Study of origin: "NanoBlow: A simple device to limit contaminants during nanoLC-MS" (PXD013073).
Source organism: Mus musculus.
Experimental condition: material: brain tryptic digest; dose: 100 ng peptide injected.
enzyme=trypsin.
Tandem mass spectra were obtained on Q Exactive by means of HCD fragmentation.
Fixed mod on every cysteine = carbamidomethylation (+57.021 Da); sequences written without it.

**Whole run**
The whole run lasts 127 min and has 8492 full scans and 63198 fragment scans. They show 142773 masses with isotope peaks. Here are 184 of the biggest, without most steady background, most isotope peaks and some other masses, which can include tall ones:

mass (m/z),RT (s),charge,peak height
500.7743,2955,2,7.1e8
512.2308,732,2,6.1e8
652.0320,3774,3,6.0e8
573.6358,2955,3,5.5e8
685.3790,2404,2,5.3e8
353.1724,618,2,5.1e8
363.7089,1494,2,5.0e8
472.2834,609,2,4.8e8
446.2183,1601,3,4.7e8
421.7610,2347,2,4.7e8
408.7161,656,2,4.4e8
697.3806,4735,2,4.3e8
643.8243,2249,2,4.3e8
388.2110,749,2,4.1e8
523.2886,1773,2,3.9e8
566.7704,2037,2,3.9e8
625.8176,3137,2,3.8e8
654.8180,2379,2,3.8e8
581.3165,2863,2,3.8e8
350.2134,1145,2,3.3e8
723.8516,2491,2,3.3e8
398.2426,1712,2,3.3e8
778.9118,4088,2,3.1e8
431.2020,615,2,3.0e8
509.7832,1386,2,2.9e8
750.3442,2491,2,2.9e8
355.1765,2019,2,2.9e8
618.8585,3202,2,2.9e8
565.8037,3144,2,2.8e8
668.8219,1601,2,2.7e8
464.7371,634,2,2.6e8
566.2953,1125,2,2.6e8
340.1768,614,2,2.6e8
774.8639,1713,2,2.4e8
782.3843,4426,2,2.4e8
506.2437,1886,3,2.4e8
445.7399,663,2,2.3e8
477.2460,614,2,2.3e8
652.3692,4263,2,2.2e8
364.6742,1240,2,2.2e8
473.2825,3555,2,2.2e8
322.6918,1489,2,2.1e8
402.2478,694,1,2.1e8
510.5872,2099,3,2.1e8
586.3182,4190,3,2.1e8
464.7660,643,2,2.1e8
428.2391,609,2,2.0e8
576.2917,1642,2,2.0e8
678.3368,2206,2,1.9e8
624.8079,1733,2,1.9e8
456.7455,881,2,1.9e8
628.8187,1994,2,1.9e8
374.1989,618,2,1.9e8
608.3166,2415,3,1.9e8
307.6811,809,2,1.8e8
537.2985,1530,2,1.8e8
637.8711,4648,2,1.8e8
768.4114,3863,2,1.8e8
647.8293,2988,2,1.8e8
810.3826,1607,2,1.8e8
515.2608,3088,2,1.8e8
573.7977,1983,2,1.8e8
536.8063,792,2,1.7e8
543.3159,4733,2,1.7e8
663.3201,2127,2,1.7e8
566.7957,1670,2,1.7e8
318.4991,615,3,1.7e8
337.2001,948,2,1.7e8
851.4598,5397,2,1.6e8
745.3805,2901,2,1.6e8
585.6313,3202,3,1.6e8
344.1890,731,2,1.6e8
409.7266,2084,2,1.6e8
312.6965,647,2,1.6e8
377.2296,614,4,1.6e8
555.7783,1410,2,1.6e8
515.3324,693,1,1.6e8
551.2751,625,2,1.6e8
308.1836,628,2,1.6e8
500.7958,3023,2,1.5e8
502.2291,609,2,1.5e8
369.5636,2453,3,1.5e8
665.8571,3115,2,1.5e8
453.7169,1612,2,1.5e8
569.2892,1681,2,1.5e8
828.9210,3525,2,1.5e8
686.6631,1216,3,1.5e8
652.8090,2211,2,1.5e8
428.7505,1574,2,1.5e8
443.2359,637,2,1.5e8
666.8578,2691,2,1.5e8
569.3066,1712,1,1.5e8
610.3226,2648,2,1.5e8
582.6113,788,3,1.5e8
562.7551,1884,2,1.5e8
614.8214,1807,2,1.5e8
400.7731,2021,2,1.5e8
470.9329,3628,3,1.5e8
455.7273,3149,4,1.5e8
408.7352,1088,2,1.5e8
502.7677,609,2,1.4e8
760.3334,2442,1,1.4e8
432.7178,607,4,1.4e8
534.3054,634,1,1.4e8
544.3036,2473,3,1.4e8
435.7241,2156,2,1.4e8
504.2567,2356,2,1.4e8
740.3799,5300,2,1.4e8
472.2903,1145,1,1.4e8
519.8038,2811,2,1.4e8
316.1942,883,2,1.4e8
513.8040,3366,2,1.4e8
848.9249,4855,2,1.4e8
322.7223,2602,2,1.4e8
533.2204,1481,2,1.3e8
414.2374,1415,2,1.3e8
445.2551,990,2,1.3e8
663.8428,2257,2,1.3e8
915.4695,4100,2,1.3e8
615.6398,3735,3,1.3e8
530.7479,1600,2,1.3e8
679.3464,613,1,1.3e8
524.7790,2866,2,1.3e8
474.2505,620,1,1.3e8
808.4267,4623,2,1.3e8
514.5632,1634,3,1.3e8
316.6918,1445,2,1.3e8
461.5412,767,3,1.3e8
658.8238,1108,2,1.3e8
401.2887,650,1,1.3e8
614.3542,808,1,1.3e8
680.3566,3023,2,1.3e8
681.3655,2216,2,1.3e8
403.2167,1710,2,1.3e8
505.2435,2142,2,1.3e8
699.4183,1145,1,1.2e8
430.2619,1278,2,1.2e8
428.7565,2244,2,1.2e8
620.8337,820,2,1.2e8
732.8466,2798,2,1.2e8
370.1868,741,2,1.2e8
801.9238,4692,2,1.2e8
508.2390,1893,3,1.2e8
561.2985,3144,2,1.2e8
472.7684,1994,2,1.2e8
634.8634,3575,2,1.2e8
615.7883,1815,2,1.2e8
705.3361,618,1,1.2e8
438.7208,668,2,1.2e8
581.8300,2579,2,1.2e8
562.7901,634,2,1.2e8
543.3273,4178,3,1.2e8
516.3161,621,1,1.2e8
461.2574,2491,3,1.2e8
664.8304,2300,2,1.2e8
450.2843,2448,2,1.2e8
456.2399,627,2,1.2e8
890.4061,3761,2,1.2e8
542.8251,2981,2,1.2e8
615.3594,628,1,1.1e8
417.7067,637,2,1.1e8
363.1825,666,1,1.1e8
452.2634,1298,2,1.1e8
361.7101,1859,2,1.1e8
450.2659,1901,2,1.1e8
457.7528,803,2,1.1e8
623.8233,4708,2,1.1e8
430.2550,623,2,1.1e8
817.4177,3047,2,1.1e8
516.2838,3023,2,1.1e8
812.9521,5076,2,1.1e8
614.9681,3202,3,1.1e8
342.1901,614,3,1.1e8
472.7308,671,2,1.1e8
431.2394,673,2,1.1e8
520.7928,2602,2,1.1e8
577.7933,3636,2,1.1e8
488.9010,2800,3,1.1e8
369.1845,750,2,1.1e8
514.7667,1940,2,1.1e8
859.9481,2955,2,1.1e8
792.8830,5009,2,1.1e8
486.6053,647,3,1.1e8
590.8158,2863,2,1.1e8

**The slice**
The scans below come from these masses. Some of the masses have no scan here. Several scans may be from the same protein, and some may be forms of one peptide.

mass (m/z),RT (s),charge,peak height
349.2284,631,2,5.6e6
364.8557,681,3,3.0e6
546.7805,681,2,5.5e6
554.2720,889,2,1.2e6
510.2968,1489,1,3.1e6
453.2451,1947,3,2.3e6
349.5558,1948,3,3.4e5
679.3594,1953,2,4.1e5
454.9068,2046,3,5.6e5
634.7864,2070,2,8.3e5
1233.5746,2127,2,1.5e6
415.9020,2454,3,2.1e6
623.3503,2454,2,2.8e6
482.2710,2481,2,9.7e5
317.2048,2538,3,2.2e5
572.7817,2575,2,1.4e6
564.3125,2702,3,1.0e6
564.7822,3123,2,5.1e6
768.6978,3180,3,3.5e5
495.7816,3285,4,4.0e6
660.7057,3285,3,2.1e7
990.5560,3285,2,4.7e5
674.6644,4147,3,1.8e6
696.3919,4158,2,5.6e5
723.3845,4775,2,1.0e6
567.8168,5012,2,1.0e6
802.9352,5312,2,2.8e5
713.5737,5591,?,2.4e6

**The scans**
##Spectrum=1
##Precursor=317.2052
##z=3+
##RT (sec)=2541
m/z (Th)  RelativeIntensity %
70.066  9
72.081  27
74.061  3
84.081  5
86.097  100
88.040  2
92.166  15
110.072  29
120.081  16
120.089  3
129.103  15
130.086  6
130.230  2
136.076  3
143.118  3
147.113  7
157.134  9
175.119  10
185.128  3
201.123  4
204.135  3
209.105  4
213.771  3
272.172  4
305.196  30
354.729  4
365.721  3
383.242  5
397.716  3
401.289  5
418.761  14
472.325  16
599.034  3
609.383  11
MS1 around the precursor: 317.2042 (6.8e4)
Likeliest peptide: LAGVHALLR
Probability correct: 0.99
Source protein: Vacuolar protein sorting-associated protein 51 homolog (Vps51, Q3UVL4)
Fragment matches:
mz,ion
72.081,imm V
86.097,imm L/I
110.072,imm H
157.134,a(2)
175.119,y(1)
185.128,b(2)
209.105,internal-HA
305.196,y(5)²⁺
354.729,y(6)²⁺
383.242,y(7)²⁺
401.289,y(3)
418.761,y(8)²⁺
472.325,y(4)
609.383,y(5)

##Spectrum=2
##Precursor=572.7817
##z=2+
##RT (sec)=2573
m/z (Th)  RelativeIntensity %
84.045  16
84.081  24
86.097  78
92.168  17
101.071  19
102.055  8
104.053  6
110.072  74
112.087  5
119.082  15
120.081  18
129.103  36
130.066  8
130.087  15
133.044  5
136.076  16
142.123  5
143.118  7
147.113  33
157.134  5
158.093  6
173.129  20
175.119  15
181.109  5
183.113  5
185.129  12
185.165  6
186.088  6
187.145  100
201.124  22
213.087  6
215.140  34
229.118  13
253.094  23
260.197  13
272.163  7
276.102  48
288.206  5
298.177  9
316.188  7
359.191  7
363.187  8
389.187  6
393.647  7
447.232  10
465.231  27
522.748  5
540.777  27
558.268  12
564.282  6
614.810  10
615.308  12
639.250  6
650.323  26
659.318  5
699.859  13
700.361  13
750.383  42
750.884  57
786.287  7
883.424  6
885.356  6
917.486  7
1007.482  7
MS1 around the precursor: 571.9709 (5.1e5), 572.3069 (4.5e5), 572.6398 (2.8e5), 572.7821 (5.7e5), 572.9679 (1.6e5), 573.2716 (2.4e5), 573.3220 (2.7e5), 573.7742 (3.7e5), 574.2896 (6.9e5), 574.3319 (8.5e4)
Likeliest peptide: HDEAWM[+15.9949]VLK
Probability correct: 0.99
Source protein: Synaptic vesicle glycoprotein 2A (Sv2a, Q9JIS5)
Fragment matches:
mz,ion
84.045,imm E-H2O
84.081,imm K-NH3
86.097,imm L/I
102.055,imm E
104.053,imm M
110.072,imm H
129.103,y(1)-H2O
130.087,y(1)-NH3
147.113,y(1)
253.094,b(2)
260.197,y(2)
393.647,b(6)²⁺
540.777,precursor-CH4SO²⁺
639.250,b(5)
786.287,b(6)
885.356,b(7)
1007.482,y(8)

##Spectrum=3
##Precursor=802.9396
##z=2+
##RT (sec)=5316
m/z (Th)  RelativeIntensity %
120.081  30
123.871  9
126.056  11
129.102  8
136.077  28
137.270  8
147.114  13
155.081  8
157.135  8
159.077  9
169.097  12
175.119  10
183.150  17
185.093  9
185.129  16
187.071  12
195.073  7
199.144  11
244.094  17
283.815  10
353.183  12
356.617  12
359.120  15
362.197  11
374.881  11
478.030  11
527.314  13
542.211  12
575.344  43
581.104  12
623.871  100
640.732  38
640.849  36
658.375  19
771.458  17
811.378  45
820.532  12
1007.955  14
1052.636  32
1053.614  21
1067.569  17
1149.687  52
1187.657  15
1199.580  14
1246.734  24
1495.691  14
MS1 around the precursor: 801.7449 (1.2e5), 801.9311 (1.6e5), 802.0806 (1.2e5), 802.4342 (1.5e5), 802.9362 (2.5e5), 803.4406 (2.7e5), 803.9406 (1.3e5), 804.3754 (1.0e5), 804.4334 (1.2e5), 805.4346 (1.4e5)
Likeliest peptide: ADGDPPPAILWLSPR
Probability correct: 0.90
Source protein: Leucine-rich repeat and immunoglobulin-like domain-containing nogo receptor-interacting protein 1 (Lingo1, Q9D1T0)
Fragment matches:
mz,ion
159.077,a(2)
175.119,y(1)
187.071,b(2)
244.094,b(3)
359.120,b(4)
575.344,y(10)²⁺
623.871,y(11)²⁺
658.375,y(5)
771.458,y(6)
1052.636,y(9)
1149.687,y(10)
1246.734,y(11)

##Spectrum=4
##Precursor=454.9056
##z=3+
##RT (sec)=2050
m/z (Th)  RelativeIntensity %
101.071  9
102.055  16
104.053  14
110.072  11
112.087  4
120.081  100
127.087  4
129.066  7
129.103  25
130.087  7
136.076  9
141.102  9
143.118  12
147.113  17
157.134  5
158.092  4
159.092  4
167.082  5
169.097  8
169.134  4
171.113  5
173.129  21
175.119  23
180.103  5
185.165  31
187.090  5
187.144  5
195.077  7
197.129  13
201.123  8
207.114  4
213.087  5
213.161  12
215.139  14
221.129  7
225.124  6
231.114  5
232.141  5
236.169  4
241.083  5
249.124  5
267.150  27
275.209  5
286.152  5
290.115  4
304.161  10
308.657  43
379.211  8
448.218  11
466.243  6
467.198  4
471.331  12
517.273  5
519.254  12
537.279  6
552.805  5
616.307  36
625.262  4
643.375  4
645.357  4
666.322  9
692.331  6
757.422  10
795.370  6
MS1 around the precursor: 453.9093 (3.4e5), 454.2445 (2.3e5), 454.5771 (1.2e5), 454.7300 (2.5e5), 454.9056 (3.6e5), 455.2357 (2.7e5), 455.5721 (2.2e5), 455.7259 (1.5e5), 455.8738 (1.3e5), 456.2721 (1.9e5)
Likeliest peptide: EEFTVNGDPVKK
Probability correct: 0.99
Source protein: Glutamate receptor ionotropic, NMDA 1 (Grin1, P35438)
Fragment matches:
mz,ion
102.055,a(1)
120.081,imm F
129.103,y(1)-H2O
130.087,y(1)-NH3
147.113,y(1)
236.169,y(4)²⁺
241.083,b(2)-H2O
275.209,y(2)
379.211,y(7)²⁺
471.331,y(4)
552.805,y(10)²⁺
643.375,y(6)
757.422,y(7)

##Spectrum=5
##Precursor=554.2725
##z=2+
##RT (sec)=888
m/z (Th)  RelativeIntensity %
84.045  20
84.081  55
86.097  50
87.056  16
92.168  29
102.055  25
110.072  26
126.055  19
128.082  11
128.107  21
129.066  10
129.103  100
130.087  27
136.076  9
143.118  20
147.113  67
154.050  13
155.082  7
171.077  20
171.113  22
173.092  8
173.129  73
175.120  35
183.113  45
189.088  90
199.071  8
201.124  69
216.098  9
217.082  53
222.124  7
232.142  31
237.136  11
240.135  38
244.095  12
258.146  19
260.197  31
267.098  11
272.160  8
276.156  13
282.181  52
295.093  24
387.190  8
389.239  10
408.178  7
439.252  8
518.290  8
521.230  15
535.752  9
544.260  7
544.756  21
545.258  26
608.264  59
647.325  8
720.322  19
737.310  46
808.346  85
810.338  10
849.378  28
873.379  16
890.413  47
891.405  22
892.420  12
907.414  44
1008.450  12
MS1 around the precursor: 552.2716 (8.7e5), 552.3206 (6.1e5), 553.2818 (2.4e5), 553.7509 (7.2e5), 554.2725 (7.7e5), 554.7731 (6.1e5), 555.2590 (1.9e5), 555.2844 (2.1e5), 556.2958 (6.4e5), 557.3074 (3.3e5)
Likeliest peptide: VTVAESSSDGR
Probability correct: 0.99
Source protein: Synaptotagmin-12 (Syt12, Q920N7)
Fragment matches:
mz,ion
84.045,imm E-H2O
102.055,imm E
173.129,a(2)
175.120,y(1)
183.113,b(2)-H2O
201.124,b(2)
232.142,y(2)
272.160,internal-TVA
282.181,b(3)-H2O
387.190,internal-VAES
521.230,y(5)
545.258,precursor-H2O²⁺
608.264,y(6)
737.310,y(7)
808.346,y(8)
907.414,y(9)

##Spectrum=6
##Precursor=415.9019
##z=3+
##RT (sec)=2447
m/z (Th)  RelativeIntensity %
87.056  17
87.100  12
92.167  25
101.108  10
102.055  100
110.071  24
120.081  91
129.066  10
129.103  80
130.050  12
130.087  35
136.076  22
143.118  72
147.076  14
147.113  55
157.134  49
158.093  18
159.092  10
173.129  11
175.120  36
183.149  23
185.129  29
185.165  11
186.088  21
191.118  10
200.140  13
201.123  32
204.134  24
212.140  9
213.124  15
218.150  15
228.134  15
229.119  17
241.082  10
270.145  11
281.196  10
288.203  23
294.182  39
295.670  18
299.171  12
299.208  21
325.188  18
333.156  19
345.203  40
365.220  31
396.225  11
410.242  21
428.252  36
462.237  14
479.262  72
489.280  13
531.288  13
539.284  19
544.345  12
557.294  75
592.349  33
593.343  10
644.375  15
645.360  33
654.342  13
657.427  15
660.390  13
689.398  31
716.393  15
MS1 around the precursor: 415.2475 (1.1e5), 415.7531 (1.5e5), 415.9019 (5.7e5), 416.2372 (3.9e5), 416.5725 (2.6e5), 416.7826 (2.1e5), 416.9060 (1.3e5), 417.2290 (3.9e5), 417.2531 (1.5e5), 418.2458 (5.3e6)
Likeliest peptide: KAVEEPLNAFK
Probability correct: 0.99
Source protein: Leukocyte surface antigen CD47 (Cd47, A0A2R8W6P0)
Fragment matches:
mz,ion
87.056,imm N
101.108,a(1)
102.055,imm E
120.081,imm F
129.103,y(1)-H2O
130.087,y(1)-NH3
147.113,y(1)
158.093,internal-NA-CO
186.088,internal-NA
200.140,b(2)
201.123,internal-VE-CO
228.134,internal-LN
229.119,internal-VE
270.145,b(5)-H2O²⁺
281.196,b(3)-H2O
294.182,y(2)
299.171,internal-LNA
299.208,b(3)
325.188,internal-PLN
333.156,internal-NAF
345.203,y(6)²⁺
365.220,y(3)
396.225,internal-PLNA
410.242,b(4)-H2O
428.252,b(4)
462.237,y(4)-NH3
479.262,y(4)
539.284,b(5)-H2O
557.294,b(5)
592.349,y(5)
654.342,b(6)
689.398,y(6)

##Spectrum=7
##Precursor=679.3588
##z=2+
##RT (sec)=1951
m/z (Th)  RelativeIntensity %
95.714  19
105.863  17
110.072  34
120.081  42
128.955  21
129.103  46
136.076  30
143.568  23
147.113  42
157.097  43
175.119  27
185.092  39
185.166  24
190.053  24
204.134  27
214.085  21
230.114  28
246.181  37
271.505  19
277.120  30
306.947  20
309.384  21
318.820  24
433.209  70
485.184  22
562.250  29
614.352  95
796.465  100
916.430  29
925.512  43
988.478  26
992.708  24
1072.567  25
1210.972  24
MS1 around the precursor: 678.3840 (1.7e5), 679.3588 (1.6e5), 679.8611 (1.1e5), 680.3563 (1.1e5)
Likeliest peptide: SPTFEPERPVAK
Probability correct: 0.90
Source protein: Secernin-3 (Scrn3, Q3TMH2)
Fragment matches:
mz,ion
120.081,imm F
129.103,y(1)-H2O
147.113,y(1)
157.097,a(2)
185.092,b(2)
433.209,b(4)
562.250,b(5)
796.465,y(7)
925.512,y(8)
1072.567,y(9)

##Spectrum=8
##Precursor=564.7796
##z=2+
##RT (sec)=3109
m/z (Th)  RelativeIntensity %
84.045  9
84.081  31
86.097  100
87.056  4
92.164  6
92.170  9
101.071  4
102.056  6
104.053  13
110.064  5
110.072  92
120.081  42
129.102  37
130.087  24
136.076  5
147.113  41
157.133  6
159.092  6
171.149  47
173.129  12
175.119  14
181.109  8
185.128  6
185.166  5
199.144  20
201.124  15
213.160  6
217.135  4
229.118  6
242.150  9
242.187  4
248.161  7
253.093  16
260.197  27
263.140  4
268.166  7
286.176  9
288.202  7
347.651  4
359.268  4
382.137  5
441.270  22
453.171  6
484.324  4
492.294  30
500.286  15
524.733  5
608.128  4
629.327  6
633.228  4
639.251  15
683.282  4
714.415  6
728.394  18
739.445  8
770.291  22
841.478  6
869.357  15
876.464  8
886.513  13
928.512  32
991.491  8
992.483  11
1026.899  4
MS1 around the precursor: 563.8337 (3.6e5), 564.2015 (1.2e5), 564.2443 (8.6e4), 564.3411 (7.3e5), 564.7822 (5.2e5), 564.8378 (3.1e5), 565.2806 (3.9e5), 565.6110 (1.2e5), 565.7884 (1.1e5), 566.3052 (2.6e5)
Relative to scan 2, the neutral mass is about 16.00 Da lighter. Shared peaks include that scan's b(2), b(5), y(1) and y(2). Moved by the same mass: scan 2's b(6) to 770.291, b(7) to 869.357, y(8) to 991.491.
Likeliest peptide: HDEAWMVLK
Probability correct: 0.99
Source protein: Synaptic vesicle glycoprotein 2A (Sv2a, Q9JIS5)
Fragment matches:
mz,ion
84.045,imm E-H2O
84.081,imm K-NH3
86.097,imm L/I
102.056,imm E
104.053,imm M
110.072,imm H
129.102,y(1)-H2O
130.087,y(1)-NH3
147.113,y(1)
159.092,imm W
185.166,internal-VL-CO
213.160,internal-VL
242.187,y(2)-H2O
253.093,b(2)
260.197,y(2)
359.268,y(3)
382.137,b(3)
453.171,b(4)
639.251,b(5)
770.291,b(6)
869.357,b(7)
876.464,y(7)
991.491,y(8)

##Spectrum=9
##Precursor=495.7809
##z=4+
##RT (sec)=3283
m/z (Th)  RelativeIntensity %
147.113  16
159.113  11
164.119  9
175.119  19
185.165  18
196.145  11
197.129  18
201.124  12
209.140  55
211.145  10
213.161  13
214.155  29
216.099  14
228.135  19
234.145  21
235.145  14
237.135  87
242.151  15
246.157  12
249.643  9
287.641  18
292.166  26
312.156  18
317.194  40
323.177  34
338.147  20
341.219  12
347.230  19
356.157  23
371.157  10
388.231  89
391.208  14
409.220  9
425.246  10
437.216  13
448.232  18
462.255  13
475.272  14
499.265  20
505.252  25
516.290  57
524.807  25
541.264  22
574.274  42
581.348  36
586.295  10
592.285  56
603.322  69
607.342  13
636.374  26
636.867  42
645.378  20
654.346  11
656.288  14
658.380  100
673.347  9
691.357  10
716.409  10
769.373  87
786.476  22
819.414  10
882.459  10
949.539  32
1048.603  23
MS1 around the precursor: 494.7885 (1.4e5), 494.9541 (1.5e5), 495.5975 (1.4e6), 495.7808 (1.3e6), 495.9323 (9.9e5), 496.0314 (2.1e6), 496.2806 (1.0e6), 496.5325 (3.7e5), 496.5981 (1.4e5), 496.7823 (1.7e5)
Likeliest peptide: HVPGGGSVQIVYKPVDLSK
Probability correct: 0.99
Source protein: Microtubule-associated protein tau (Mapt, P10637)
Fragment matches:
mz,ion
147.113,y(1)
185.165,internal-IV-CO
197.129,internal-VP
201.124,internal-LS
209.140,a(2)
213.161,internal-IV
214.155,internal-QI-CO
228.135,internal-VQ
234.145,y(2)
237.135,b(2)
242.151,internal-QI
287.641,b(7)-H2O²⁺
292.166,internal-YK
312.156,internal-PVD
341.219,internal-VQI
347.230,y(3)
356.157,internal-PGGGS
391.208,b(4)
448.232,b(5)
462.255,y(4)
475.272,y(8)²⁺
505.252,b(6)
516.290,b(11)²⁺
524.807,y(9)²⁺
574.274,b(7)-H2O
581.348,y(10)²⁺
592.285,b(7)
636.374,y(11)-H2O²⁺
636.867,y(11)-NH3²⁺
645.378,y(11)²⁺
658.380,y(6)
673.347,b(8)-H2O
691.357,b(8)
786.476,y(7)
819.414,b(9)
949.539,y(8)
1048.603,y(9)

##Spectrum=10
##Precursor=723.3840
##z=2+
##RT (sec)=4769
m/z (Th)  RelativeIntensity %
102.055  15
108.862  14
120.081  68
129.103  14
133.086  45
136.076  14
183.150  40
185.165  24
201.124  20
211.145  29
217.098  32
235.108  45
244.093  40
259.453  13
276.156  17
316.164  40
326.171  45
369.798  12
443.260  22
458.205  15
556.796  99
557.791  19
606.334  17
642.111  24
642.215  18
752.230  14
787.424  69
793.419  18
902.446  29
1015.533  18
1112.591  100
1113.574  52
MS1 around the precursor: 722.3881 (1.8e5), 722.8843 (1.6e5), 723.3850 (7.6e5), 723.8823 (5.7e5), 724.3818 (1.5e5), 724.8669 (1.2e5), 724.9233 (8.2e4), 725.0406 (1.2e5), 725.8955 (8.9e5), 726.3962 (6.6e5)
Likeliest peptide: FSVPLDPTALEEK
Probability correct: 0.99
Source protein: Synaptotagmin-12 (Syt12, Q920N7)
Fragment matches:
mz,ion
102.055,imm E
120.081,imm F
129.103,y(1)-H2O
183.150,internal-PL-CO
211.145,internal-PL
217.098,b(2)-H2O
235.108,b(2)
276.156,y(2)
316.164,b(3)-H2O
326.171,internal-PLD
556.796,y(10)²⁺
606.334,y(11)²⁺
787.424,y(7)
902.446,y(8)
1015.533,y(9)
1112.591,y(10)

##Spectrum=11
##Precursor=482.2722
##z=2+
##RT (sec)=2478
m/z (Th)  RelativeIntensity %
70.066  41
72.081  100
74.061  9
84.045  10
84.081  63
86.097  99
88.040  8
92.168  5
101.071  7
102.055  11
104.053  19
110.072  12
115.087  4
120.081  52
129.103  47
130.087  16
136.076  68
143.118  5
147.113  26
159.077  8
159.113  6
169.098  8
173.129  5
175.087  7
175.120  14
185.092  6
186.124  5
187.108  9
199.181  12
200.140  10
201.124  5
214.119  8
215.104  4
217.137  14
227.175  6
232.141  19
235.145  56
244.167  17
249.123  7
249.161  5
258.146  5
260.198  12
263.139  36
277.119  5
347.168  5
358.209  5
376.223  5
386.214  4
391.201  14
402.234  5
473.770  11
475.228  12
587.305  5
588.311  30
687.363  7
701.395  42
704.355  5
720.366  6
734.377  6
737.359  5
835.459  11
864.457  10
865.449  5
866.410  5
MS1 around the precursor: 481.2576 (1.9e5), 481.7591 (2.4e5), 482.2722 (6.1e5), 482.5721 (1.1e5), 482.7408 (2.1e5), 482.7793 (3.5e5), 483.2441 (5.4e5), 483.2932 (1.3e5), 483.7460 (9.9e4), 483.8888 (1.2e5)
Likeliest peptide: VYLLQDGR
Probability correct: 0.99
Source protein: Synaptotagmin-12 (Syt12, Q920N7)
Fragment matches:
mz,ion
72.081,imm V
84.045,imm Q-NH3
86.097,imm L/I
88.040,imm D
101.071,imm Q
136.076,imm Y
175.120,y(1)
199.181,internal-LL-CO
227.175,internal-LL
232.141,y(2)
235.145,a(2)
263.139,b(2)
347.168,y(3)
358.209,b(3)-H2O
376.223,b(3)
475.228,y(4)
588.311,y(5)
701.395,y(6)
864.457,y(7)

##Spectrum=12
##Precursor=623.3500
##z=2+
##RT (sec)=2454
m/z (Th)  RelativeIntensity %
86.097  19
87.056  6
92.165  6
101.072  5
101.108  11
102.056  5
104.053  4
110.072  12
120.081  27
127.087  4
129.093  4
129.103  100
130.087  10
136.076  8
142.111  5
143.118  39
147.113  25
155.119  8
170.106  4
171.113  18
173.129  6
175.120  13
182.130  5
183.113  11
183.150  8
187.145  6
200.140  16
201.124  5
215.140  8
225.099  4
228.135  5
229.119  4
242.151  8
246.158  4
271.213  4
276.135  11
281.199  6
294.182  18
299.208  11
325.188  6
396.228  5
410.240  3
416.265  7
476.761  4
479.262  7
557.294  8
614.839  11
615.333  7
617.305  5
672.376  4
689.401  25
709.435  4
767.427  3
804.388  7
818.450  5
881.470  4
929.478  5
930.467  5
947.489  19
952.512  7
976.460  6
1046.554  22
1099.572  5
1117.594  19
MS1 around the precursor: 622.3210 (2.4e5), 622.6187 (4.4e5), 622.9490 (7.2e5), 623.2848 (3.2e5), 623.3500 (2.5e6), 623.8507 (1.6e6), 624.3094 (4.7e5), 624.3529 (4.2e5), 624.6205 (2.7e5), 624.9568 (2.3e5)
Same neutral mass as scan 6, at another charge and at about the same time. Shared peaks include scan 6's b(2), b(3), b(5), y(1), y(2), y(4) and y(6).
Likeliest peptide: KAVEEPLNAFK
Probability correct: 0.99
Source protein: Leukocyte surface antigen CD47 (Cd47, A0A2R8W6P0)
Fragment matches:
mz,ion
86.097,imm L/I
87.056,imm N
101.108,a(1)
102.056,imm E
120.081,imm F
129.103,y(1)-H2O
130.087,y(1)-NH3
143.118,internal-AV-CO
147.113,y(1)
171.113,internal-AV
182.130,b(2)-H2O
183.113,b(2)-NH3
200.140,b(2)
201.124,internal-VE-CO
228.135,internal-LN
229.119,internal-VE
271.213,a(3)
281.199,b(3)-H2O
294.182,y(2)
299.208,b(3)
325.188,internal-PLN
396.228,internal-PLNA
410.240,b(4)-H2O
476.761,b(9)²⁺
479.262,y(4)
557.294,b(5)
614.839,precursor-NH3²⁺
672.376,y(6)-NH3
689.401,y(6)
767.427,b(7)
818.450,y(7)
881.470,b(8)
929.478,y(8)-H2O
930.467,y(8)-NH3
947.489,y(8)
952.512,b(9)
1046.554,y(9)
1099.572,b(10)
1117.594,y(10)

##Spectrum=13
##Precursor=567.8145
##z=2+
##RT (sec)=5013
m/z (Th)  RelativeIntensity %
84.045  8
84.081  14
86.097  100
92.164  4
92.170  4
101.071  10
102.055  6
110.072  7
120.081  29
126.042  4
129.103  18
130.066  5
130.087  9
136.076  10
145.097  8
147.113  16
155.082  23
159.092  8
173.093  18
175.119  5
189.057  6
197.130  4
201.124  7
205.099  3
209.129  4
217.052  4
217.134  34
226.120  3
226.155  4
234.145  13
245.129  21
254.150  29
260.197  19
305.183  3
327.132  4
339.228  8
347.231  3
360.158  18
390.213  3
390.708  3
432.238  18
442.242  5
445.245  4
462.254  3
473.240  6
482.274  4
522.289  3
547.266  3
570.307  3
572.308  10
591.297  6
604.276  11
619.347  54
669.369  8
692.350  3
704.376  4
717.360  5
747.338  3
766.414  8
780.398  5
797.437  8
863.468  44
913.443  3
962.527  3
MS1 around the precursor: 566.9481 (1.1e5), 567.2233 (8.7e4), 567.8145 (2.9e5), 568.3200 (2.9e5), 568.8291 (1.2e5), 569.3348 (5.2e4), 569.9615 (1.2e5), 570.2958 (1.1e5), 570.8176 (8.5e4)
Likeliest peptide: ATVPFPFDIK
Probability correct: 0.99
Source protein: Leucine-rich repeat and immunoglobulin-like domain-containing nogo receptor-interacting protein 1 (Lingo1, Q9D1T0)
Fragment matches:
mz,ion
84.081,imm K-NH3
86.097,imm L/I
120.081,imm F
129.103,y(1)-H2O
130.087,y(1)-NH3
145.097,a(2)
147.113,y(1)
155.082,b(2)-H2O
173.093,b(2)
197.130,internal-VP
201.124,internal-TV
217.134,internal-PF-CO
245.129,internal-PF
254.150,b(3)-H2O
260.197,y(2)
360.158,internal-PFD
432.238,y(7)²⁺
445.245,internal-TVPF
473.240,internal-PFDI
522.289,y(4)
604.276,internal-PFPFD
619.347,y(5)
717.360,internal-PFPFDI
766.414,y(6)
863.468,y(7)
962.527,y(8)

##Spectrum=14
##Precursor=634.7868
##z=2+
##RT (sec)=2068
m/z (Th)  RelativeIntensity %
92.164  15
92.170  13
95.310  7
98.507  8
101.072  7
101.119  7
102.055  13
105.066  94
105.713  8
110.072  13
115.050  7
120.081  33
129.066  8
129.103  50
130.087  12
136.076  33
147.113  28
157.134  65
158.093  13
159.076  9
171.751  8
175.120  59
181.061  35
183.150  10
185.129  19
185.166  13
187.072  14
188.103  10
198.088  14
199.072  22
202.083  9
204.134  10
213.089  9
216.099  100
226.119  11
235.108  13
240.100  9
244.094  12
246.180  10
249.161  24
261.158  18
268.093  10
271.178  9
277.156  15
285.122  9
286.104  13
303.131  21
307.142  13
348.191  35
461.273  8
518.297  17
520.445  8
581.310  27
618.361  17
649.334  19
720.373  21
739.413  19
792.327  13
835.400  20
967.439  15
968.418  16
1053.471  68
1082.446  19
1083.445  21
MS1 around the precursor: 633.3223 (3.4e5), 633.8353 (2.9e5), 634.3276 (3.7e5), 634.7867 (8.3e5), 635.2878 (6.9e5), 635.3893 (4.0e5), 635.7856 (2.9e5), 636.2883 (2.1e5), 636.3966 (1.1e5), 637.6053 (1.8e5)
Likeliest peptide: SQSMDAMGLSNK
Probability correct: 0.99
Source protein: Rap1 GTPase-activating protein 1 (Rap1gap, A2ALS5)
Fragment matches:
mz,ion
101.072,imm Q
129.103,y(1)-H2O
130.087,y(1)-NH3
147.113,y(1)
188.103,a(2)
198.088,b(2)-H2O
199.072,b(2)-NH3
216.099,b(2)
261.158,y(2)
285.122,b(3)-H2O
286.104,b(3)-NH3
303.131,b(3)
348.191,y(3)
461.273,y(4)
518.297,y(5)
649.334,y(6)
720.373,y(7)
835.400,y(8)
1053.471,y(10)

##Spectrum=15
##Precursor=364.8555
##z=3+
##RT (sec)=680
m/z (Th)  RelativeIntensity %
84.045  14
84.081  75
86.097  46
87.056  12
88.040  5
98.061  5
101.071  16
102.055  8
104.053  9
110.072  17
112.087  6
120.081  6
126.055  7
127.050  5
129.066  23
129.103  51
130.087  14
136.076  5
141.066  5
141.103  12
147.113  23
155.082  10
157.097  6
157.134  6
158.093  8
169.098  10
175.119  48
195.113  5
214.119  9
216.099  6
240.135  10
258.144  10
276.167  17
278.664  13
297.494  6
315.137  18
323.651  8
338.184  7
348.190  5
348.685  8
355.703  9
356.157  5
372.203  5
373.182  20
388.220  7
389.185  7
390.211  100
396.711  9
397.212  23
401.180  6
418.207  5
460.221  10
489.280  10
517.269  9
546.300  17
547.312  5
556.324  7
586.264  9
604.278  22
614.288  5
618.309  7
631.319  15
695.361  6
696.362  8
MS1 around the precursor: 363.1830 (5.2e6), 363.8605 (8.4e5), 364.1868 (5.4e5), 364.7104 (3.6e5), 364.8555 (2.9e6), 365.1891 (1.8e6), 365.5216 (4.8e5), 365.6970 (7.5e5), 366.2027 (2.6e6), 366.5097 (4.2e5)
Likeliest peptide: KEMASGVNTR
Probability correct: 0.99
Source protein: V-type proton ATPase 116 kDa subunit a 1 (Atp6v0a1, Q9Z1G4)
Fragment matches:
mz,ion
84.045,imm E-H2O
84.081,imm K-NH3
87.056,imm N
102.055,imm E
104.053,imm M
112.087,imm R-NH3
158.093,y(1)-NH3
175.119,y(1)
216.099,internal-ASG
240.135,b(2)-H2O
258.144,b(2)
276.167,y(2)
372.203,y(3)-H2O
373.182,y(3)-NH3
389.185,b(3)
390.211,y(3)
418.207,y(8)²⁺
460.221,b(4)
489.280,y(4)
546.300,y(5)
586.264,b(6)-H2O
604.278,b(6)

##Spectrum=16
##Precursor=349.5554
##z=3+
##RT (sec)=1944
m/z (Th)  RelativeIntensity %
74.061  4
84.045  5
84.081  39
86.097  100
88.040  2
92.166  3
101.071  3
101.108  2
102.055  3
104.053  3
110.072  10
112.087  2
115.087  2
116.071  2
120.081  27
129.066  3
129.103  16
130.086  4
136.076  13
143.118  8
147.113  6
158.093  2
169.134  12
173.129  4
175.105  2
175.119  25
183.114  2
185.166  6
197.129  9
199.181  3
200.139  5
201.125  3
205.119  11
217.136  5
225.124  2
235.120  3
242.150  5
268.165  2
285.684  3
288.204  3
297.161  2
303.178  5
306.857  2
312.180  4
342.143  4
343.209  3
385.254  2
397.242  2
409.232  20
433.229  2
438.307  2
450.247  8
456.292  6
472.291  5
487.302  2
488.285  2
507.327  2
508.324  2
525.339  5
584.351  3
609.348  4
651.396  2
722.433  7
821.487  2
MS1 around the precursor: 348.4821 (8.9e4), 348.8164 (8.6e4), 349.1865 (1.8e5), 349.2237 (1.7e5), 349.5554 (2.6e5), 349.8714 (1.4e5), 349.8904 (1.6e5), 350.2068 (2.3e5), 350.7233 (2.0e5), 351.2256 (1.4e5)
Likeliest peptide: KPVLSLPHR
Probability correct: 0.99
Source protein: IQ motif and SEC7 domain-containing protein 2 (Iqsec2, Q5DU25)
Fragment matches:
mz,ion
84.081,imm K-NH3
86.097,imm L/I
101.108,a(1)
110.072,imm H
112.087,imm R-NH3
158.093,y(1)-NH3
169.134,internal-PV-CO
173.129,internal-LS-CO
175.119,y(1)
183.114,internal-LS-H2O
197.129,internal-PV
201.125,internal-LS
205.119,y(3)²⁺
235.120,internal-PH
306.857,y(8)³⁺
312.180,y(2)
397.242,internal-PVLS
409.232,y(3)
438.307,b(4)
507.327,b(5)-H2O
525.339,b(5)
609.348,y(5)
722.433,y(6)

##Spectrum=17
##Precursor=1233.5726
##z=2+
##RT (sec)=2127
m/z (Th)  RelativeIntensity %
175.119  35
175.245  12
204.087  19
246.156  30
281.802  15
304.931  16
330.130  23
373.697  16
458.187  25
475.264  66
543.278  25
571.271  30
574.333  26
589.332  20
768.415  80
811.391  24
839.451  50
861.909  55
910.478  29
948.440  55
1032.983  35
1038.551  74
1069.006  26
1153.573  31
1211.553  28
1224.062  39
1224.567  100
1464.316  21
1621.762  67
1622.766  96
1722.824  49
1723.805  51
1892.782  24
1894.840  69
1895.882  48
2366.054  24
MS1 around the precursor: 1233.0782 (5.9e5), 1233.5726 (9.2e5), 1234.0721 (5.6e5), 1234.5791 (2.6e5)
Likeliest peptide: AEEAGIGDTPNQEDQAAGHVTQAR selected as M+1
Probability correct: 0.75
Source protein: a variant or close relative of Microtubule-associated protein tau (Mapt, P10637), if the peptide is right
Fragment matches:
mz,ion
175.119,y(1)
246.156,y(2)
330.130,b(3)
458.187,b(5)
475.264,y(4)
543.278,a(6)
571.271,b(6)
574.333,y(5)
768.415,y(7)
811.391,y(15)²⁺
839.451,y(8)
861.909,y(16)²⁺
910.478,y(9)
1032.983,y(20)²⁺
1038.551,y(10)
1153.573,y(11)
1224.062,precursor-H2O²⁺
1224.567,precursor-NH3²⁺
1621.762,y(15)
1622.766,y(15) M+1
1722.824,y(16)
1894.840,y(18)

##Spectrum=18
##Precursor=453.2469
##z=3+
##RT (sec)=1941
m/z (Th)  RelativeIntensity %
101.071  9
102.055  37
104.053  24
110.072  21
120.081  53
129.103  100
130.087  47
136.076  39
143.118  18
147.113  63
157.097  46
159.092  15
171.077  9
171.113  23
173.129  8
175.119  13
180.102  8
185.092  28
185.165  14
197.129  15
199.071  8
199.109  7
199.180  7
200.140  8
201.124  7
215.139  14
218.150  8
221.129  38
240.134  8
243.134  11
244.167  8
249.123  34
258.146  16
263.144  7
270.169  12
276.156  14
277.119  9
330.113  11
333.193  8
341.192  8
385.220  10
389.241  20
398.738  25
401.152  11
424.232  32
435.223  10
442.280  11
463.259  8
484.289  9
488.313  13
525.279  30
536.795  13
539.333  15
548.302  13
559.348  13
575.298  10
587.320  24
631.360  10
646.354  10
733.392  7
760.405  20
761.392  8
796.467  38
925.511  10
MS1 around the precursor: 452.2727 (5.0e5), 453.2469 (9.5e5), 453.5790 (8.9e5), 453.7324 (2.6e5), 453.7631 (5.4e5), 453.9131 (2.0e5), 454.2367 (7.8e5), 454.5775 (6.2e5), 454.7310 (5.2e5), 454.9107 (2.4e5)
The same neutral mass as scan 7, in a different charge state and at about the same time. The peaks in common include scan 7's b(2), y(1), y(7) and y(8).
Likeliest peptide: SPTFEPERPVAK
Probability correct: 0.99
Source protein: Secernin-3 (Scrn3, Q3TMH2)
Fragment matches:
mz,ion
102.055,imm E
120.081,imm F
129.103,y(1)-H2O
130.087,y(1)-NH3
147.113,y(1)
157.097,a(2)
185.092,b(2)
200.140,y(2)-H2O
201.124,y(2)-NH3
218.150,y(2)
258.146,a(3)
398.738,y(7)²⁺
424.232,y(11)³⁺
463.259,y(8)²⁺
536.795,y(9)²⁺
587.320,y(10)²⁺
796.467,y(7)
925.511,y(8)

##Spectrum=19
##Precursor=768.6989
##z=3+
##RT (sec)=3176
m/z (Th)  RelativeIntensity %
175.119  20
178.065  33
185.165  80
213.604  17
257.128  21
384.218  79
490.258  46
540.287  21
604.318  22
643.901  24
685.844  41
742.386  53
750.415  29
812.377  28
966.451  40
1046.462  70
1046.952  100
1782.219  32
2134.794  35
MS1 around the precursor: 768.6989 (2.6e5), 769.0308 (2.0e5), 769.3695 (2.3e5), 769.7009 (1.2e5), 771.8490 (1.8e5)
Likeliest peptide: LVCCCQLYEVPDPNRPQR
Probability correct: 0.90
Source protein: IQ motif and SEC7 domain-containing protein 2 (Iqsec2, Q5DU25)
Fragment matches:
mz,ion
175.119,y(1)
185.165,a(2)
384.218,y(6)²⁺
490.258,y(8)²⁺
604.318,y(10)²⁺
685.844,y(11)²⁺
742.386,y(12)²⁺
966.451,y(15)²⁺
1046.462,y(16)²⁺

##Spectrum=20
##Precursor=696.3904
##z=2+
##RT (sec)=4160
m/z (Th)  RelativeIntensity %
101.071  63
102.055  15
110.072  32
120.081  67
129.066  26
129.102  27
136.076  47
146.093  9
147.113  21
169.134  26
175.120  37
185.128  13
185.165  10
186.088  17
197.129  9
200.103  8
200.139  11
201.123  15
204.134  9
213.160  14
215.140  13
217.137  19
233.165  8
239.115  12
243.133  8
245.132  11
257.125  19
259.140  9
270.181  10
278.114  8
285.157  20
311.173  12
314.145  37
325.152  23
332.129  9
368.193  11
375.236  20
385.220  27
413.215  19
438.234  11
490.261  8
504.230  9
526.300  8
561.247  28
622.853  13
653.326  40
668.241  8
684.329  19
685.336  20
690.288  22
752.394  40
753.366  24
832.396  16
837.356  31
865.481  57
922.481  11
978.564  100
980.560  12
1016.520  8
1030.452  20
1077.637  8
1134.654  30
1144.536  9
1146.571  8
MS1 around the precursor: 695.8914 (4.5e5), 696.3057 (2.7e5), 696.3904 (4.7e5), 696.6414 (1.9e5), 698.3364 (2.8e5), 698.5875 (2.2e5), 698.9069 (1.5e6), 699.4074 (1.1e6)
Likeliest peptide: none found

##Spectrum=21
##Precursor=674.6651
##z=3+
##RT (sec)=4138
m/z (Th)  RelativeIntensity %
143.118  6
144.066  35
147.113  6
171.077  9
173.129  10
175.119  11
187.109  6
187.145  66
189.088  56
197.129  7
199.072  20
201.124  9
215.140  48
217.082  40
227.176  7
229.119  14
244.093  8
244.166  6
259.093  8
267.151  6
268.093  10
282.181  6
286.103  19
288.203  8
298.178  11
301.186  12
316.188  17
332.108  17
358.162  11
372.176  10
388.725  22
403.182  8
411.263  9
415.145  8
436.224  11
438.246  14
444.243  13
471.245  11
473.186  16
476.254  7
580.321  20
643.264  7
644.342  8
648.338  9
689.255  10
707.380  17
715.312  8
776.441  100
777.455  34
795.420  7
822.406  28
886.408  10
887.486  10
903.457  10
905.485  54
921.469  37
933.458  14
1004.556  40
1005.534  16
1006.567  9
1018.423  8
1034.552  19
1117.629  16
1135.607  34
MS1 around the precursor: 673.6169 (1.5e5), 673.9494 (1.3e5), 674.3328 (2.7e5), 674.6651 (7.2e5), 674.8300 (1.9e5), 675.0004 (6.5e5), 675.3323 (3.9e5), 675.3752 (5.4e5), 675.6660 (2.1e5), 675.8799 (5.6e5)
Likeliest peptide: DTSEDVEELVEPVAAHGPK
Probability correct: 0.99
Source protein: 26S proteasome non-ATPase regulatory subunit 1 (Psmd1, Q3TXS7)
Fragment matches:
mz,ion
147.113,y(1)
189.088,a(2)
197.129,internal-PV
199.072,b(2)-H2O
201.124,internal-VE-CO
217.082,b(2)
229.119,internal-VE
244.166,y(2)
259.093,internal-EE
286.103,b(3)-H2O
301.186,y(3)
332.108,internal-SED
358.162,internal-VEE
372.176,internal-EEL
388.725,y(8)²⁺
415.145,b(4)-H2O
438.246,y(4)
444.243,y(9)-H2O²⁺
471.245,internal-VEEL
473.186,internal-EDVE
580.321,y(6)
776.441,y(8)
795.420,y(15)²⁺
903.457,y(17)²⁺
905.485,y(9)
1004.556,y(10)
1018.423,b(9)
1117.629,y(11)
Another precursor seems to contribute: TLTIVDTGIGMTK (2+), giving b(2) 215.140, b(3) 316.188, y(4) 436.224, y(7) 707.380, y(8) 822.406, y(9) 921.469, y(10) 1034.552, y(11) 1135.607

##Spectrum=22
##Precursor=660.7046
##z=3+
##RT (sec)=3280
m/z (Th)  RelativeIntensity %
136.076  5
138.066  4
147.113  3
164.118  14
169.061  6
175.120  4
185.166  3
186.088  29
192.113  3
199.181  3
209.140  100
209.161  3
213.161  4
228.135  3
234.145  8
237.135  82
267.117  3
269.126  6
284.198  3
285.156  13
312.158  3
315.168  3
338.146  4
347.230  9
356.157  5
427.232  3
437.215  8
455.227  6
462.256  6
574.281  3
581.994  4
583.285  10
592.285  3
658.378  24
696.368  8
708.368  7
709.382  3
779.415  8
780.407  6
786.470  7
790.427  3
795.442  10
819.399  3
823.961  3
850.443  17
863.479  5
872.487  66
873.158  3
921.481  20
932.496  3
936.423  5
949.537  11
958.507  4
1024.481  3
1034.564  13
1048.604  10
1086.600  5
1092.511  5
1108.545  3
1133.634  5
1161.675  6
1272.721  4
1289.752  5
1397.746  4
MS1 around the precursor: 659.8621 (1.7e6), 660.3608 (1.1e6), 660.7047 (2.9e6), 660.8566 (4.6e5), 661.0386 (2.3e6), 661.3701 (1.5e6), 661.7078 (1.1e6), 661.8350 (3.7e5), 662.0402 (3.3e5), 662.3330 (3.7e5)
The same neutral mass as scan 9, in a different charge state and at about the same time. The peaks in common include that scan's y(1), y(2), y(3), y(4), y(6), y(7), y(8) and y(9).
Likeliest peptide: HVPGGGSVQIVYKPVDLSK
Probability correct: 0.99
Source protein: Microtubule-associated protein tau (Mapt, P10637)
Fragment matches:
mz,ion
136.076,imm Y
147.113,y(1)
185.166,internal-IV-CO
209.140,a(2)
213.161,internal-IV
228.135,internal-VQ
234.145,y(2)
237.135,b(2)
269.126,internal-PGGG
312.158,internal-PVD
315.168,internal-SVQ
347.230,y(3)
356.157,internal-PGGGS
455.227,internal-PGGGSV
462.256,y(4)
581.994,y(17)³⁺
592.285,b(7)
658.378,y(6)
786.470,y(7)
795.442,y(15)²⁺
823.961,y(16)²⁺
863.479,y(17)-H2O²⁺
872.487,y(17)²⁺
932.496,b(10)
949.537,y(8)
1048.604,y(9)
1272.721,y(11)-NH3
1289.752,y(11)
Another precursor seems to contribute: GQVLAAAYELQR (2+), giving y(1) 175.120, b(2) 186.088, b(3) 285.156, y(5) 708.368, y(7) 850.443, y(8) 921.481, y(9) 1034.564, y(10) 1133.634

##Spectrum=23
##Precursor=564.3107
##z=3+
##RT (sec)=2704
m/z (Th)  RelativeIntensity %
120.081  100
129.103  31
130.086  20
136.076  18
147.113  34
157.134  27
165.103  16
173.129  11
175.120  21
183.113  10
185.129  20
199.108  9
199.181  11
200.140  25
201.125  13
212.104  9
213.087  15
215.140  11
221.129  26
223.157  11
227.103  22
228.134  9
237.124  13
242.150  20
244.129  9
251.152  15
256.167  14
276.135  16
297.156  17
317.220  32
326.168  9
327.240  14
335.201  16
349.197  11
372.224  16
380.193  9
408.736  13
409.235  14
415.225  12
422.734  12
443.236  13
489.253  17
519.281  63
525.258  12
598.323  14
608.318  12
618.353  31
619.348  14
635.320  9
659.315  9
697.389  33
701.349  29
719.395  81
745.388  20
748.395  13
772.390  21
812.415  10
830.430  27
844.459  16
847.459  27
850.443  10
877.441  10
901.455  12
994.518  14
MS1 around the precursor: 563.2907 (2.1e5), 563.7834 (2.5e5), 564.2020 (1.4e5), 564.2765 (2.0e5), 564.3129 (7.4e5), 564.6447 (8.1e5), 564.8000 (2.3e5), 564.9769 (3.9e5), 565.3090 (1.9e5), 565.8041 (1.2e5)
Likeliest peptide: KKDPEVFQTVSDGLK
Probability correct: 0.99
Source protein: EH domain-containing protein 3 (Ehd3, Q9QXY6)
Fragment matches:
mz,ion
120.081,imm F
129.103,b(2)²⁺
130.086,y(1)-NH3
147.113,y(1)
173.129,internal-TV-CO
183.113,internal-TV-H2O
199.108,internal-PE-CO
201.125,internal-TV
213.087,internal-DP
227.103,internal-PE
244.129,internal-KD
276.135,internal-FQ
317.220,y(3)
349.197,b(6)²⁺
372.224,b(3)
415.225,y(4)-NH3
422.734,b(7)²⁺
489.253,y(9)-NH3²⁺
519.281,y(5)
598.323,b(5)
618.353,y(6)
697.389,b(6)
719.395,y(7)
830.430,y(8)-NH3
844.459,b(7)
847.459,y(8)
994.518,y(9)

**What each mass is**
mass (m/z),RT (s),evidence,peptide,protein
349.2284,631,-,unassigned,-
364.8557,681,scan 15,KEMASGVNTR,Atp6v0a1
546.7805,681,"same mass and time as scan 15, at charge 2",KEMASGVNTR,Atp6v0a1
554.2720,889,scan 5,VTVAESSSDGR,Syt12
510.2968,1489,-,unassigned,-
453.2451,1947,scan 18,SPTFEPERPVAK,Scrn3
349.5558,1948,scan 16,KPVLSLPHR,Iqsec2
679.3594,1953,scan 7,SPTFEPERPVAK,Scrn3
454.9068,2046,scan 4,EEFTVNGDPVKK,Grin1
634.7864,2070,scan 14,SQSMDAMGLSNK,Rap1gap
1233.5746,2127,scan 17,AEEAGIGDTPNQEDQAAGHVTQAR selected as M+1 (uncertain),"a variant or close relative of Mapt, if the peptide is right"
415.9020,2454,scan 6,KAVEEPLNAFK,Cd47
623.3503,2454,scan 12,KAVEEPLNAFK,Cd47
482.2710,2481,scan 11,VYLLQDGR,Syt12
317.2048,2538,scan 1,LAGVHALLR,Vps51
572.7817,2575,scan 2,HDEAWM[+15.9949]VLK,Sv2a
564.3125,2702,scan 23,KKDPEVFQTVSDGLK,Ehd3
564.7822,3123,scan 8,HDEAWMVLK,Sv2a
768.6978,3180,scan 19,LVCCCQLYEVPDPNRPQR,Iqsec2
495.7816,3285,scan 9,HVPGGGSVQIVYKPVDLSK,Mapt
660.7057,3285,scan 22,HVPGGGSVQIVYKPVDLSK,Mapt
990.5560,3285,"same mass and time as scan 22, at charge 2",HVPGGGSVQIVYKPVDLSK,Mapt
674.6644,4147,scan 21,DTSEDVEELVEPVAAHGPK,Psmd1
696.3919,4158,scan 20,unassigned,-
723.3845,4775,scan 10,FSVPLDPTALEEK,Syt12
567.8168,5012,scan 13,ATVPFPFDIK,Lingo1
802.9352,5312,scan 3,ADGDPPPAILWLSPR,Lingo1
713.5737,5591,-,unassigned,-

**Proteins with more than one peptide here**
- Scans 3 and 13: 2 peptides of Leucine-rich repeat and immunoglobulin-like domain-containing nogo receptor-interacting protein 1 (Lingo1, Q9D1T0). These scans cover residues 442-456 and 540-549 of its 614 residues.
- Scans 5, 10 and 11: 3 peptides of Synaptotagmin-12 (Syt12, Q920N7). These scans cover residues 221-233, 325-332 and 370-380 of its 421 residues.
- Scans 16 and 19: 2 peptides of IQ motif and SEC7 domain-containing protein 2 (Iqsec2, Q5DU25). These scans cover residues 952-960 and 962-979 of its 1478 residues.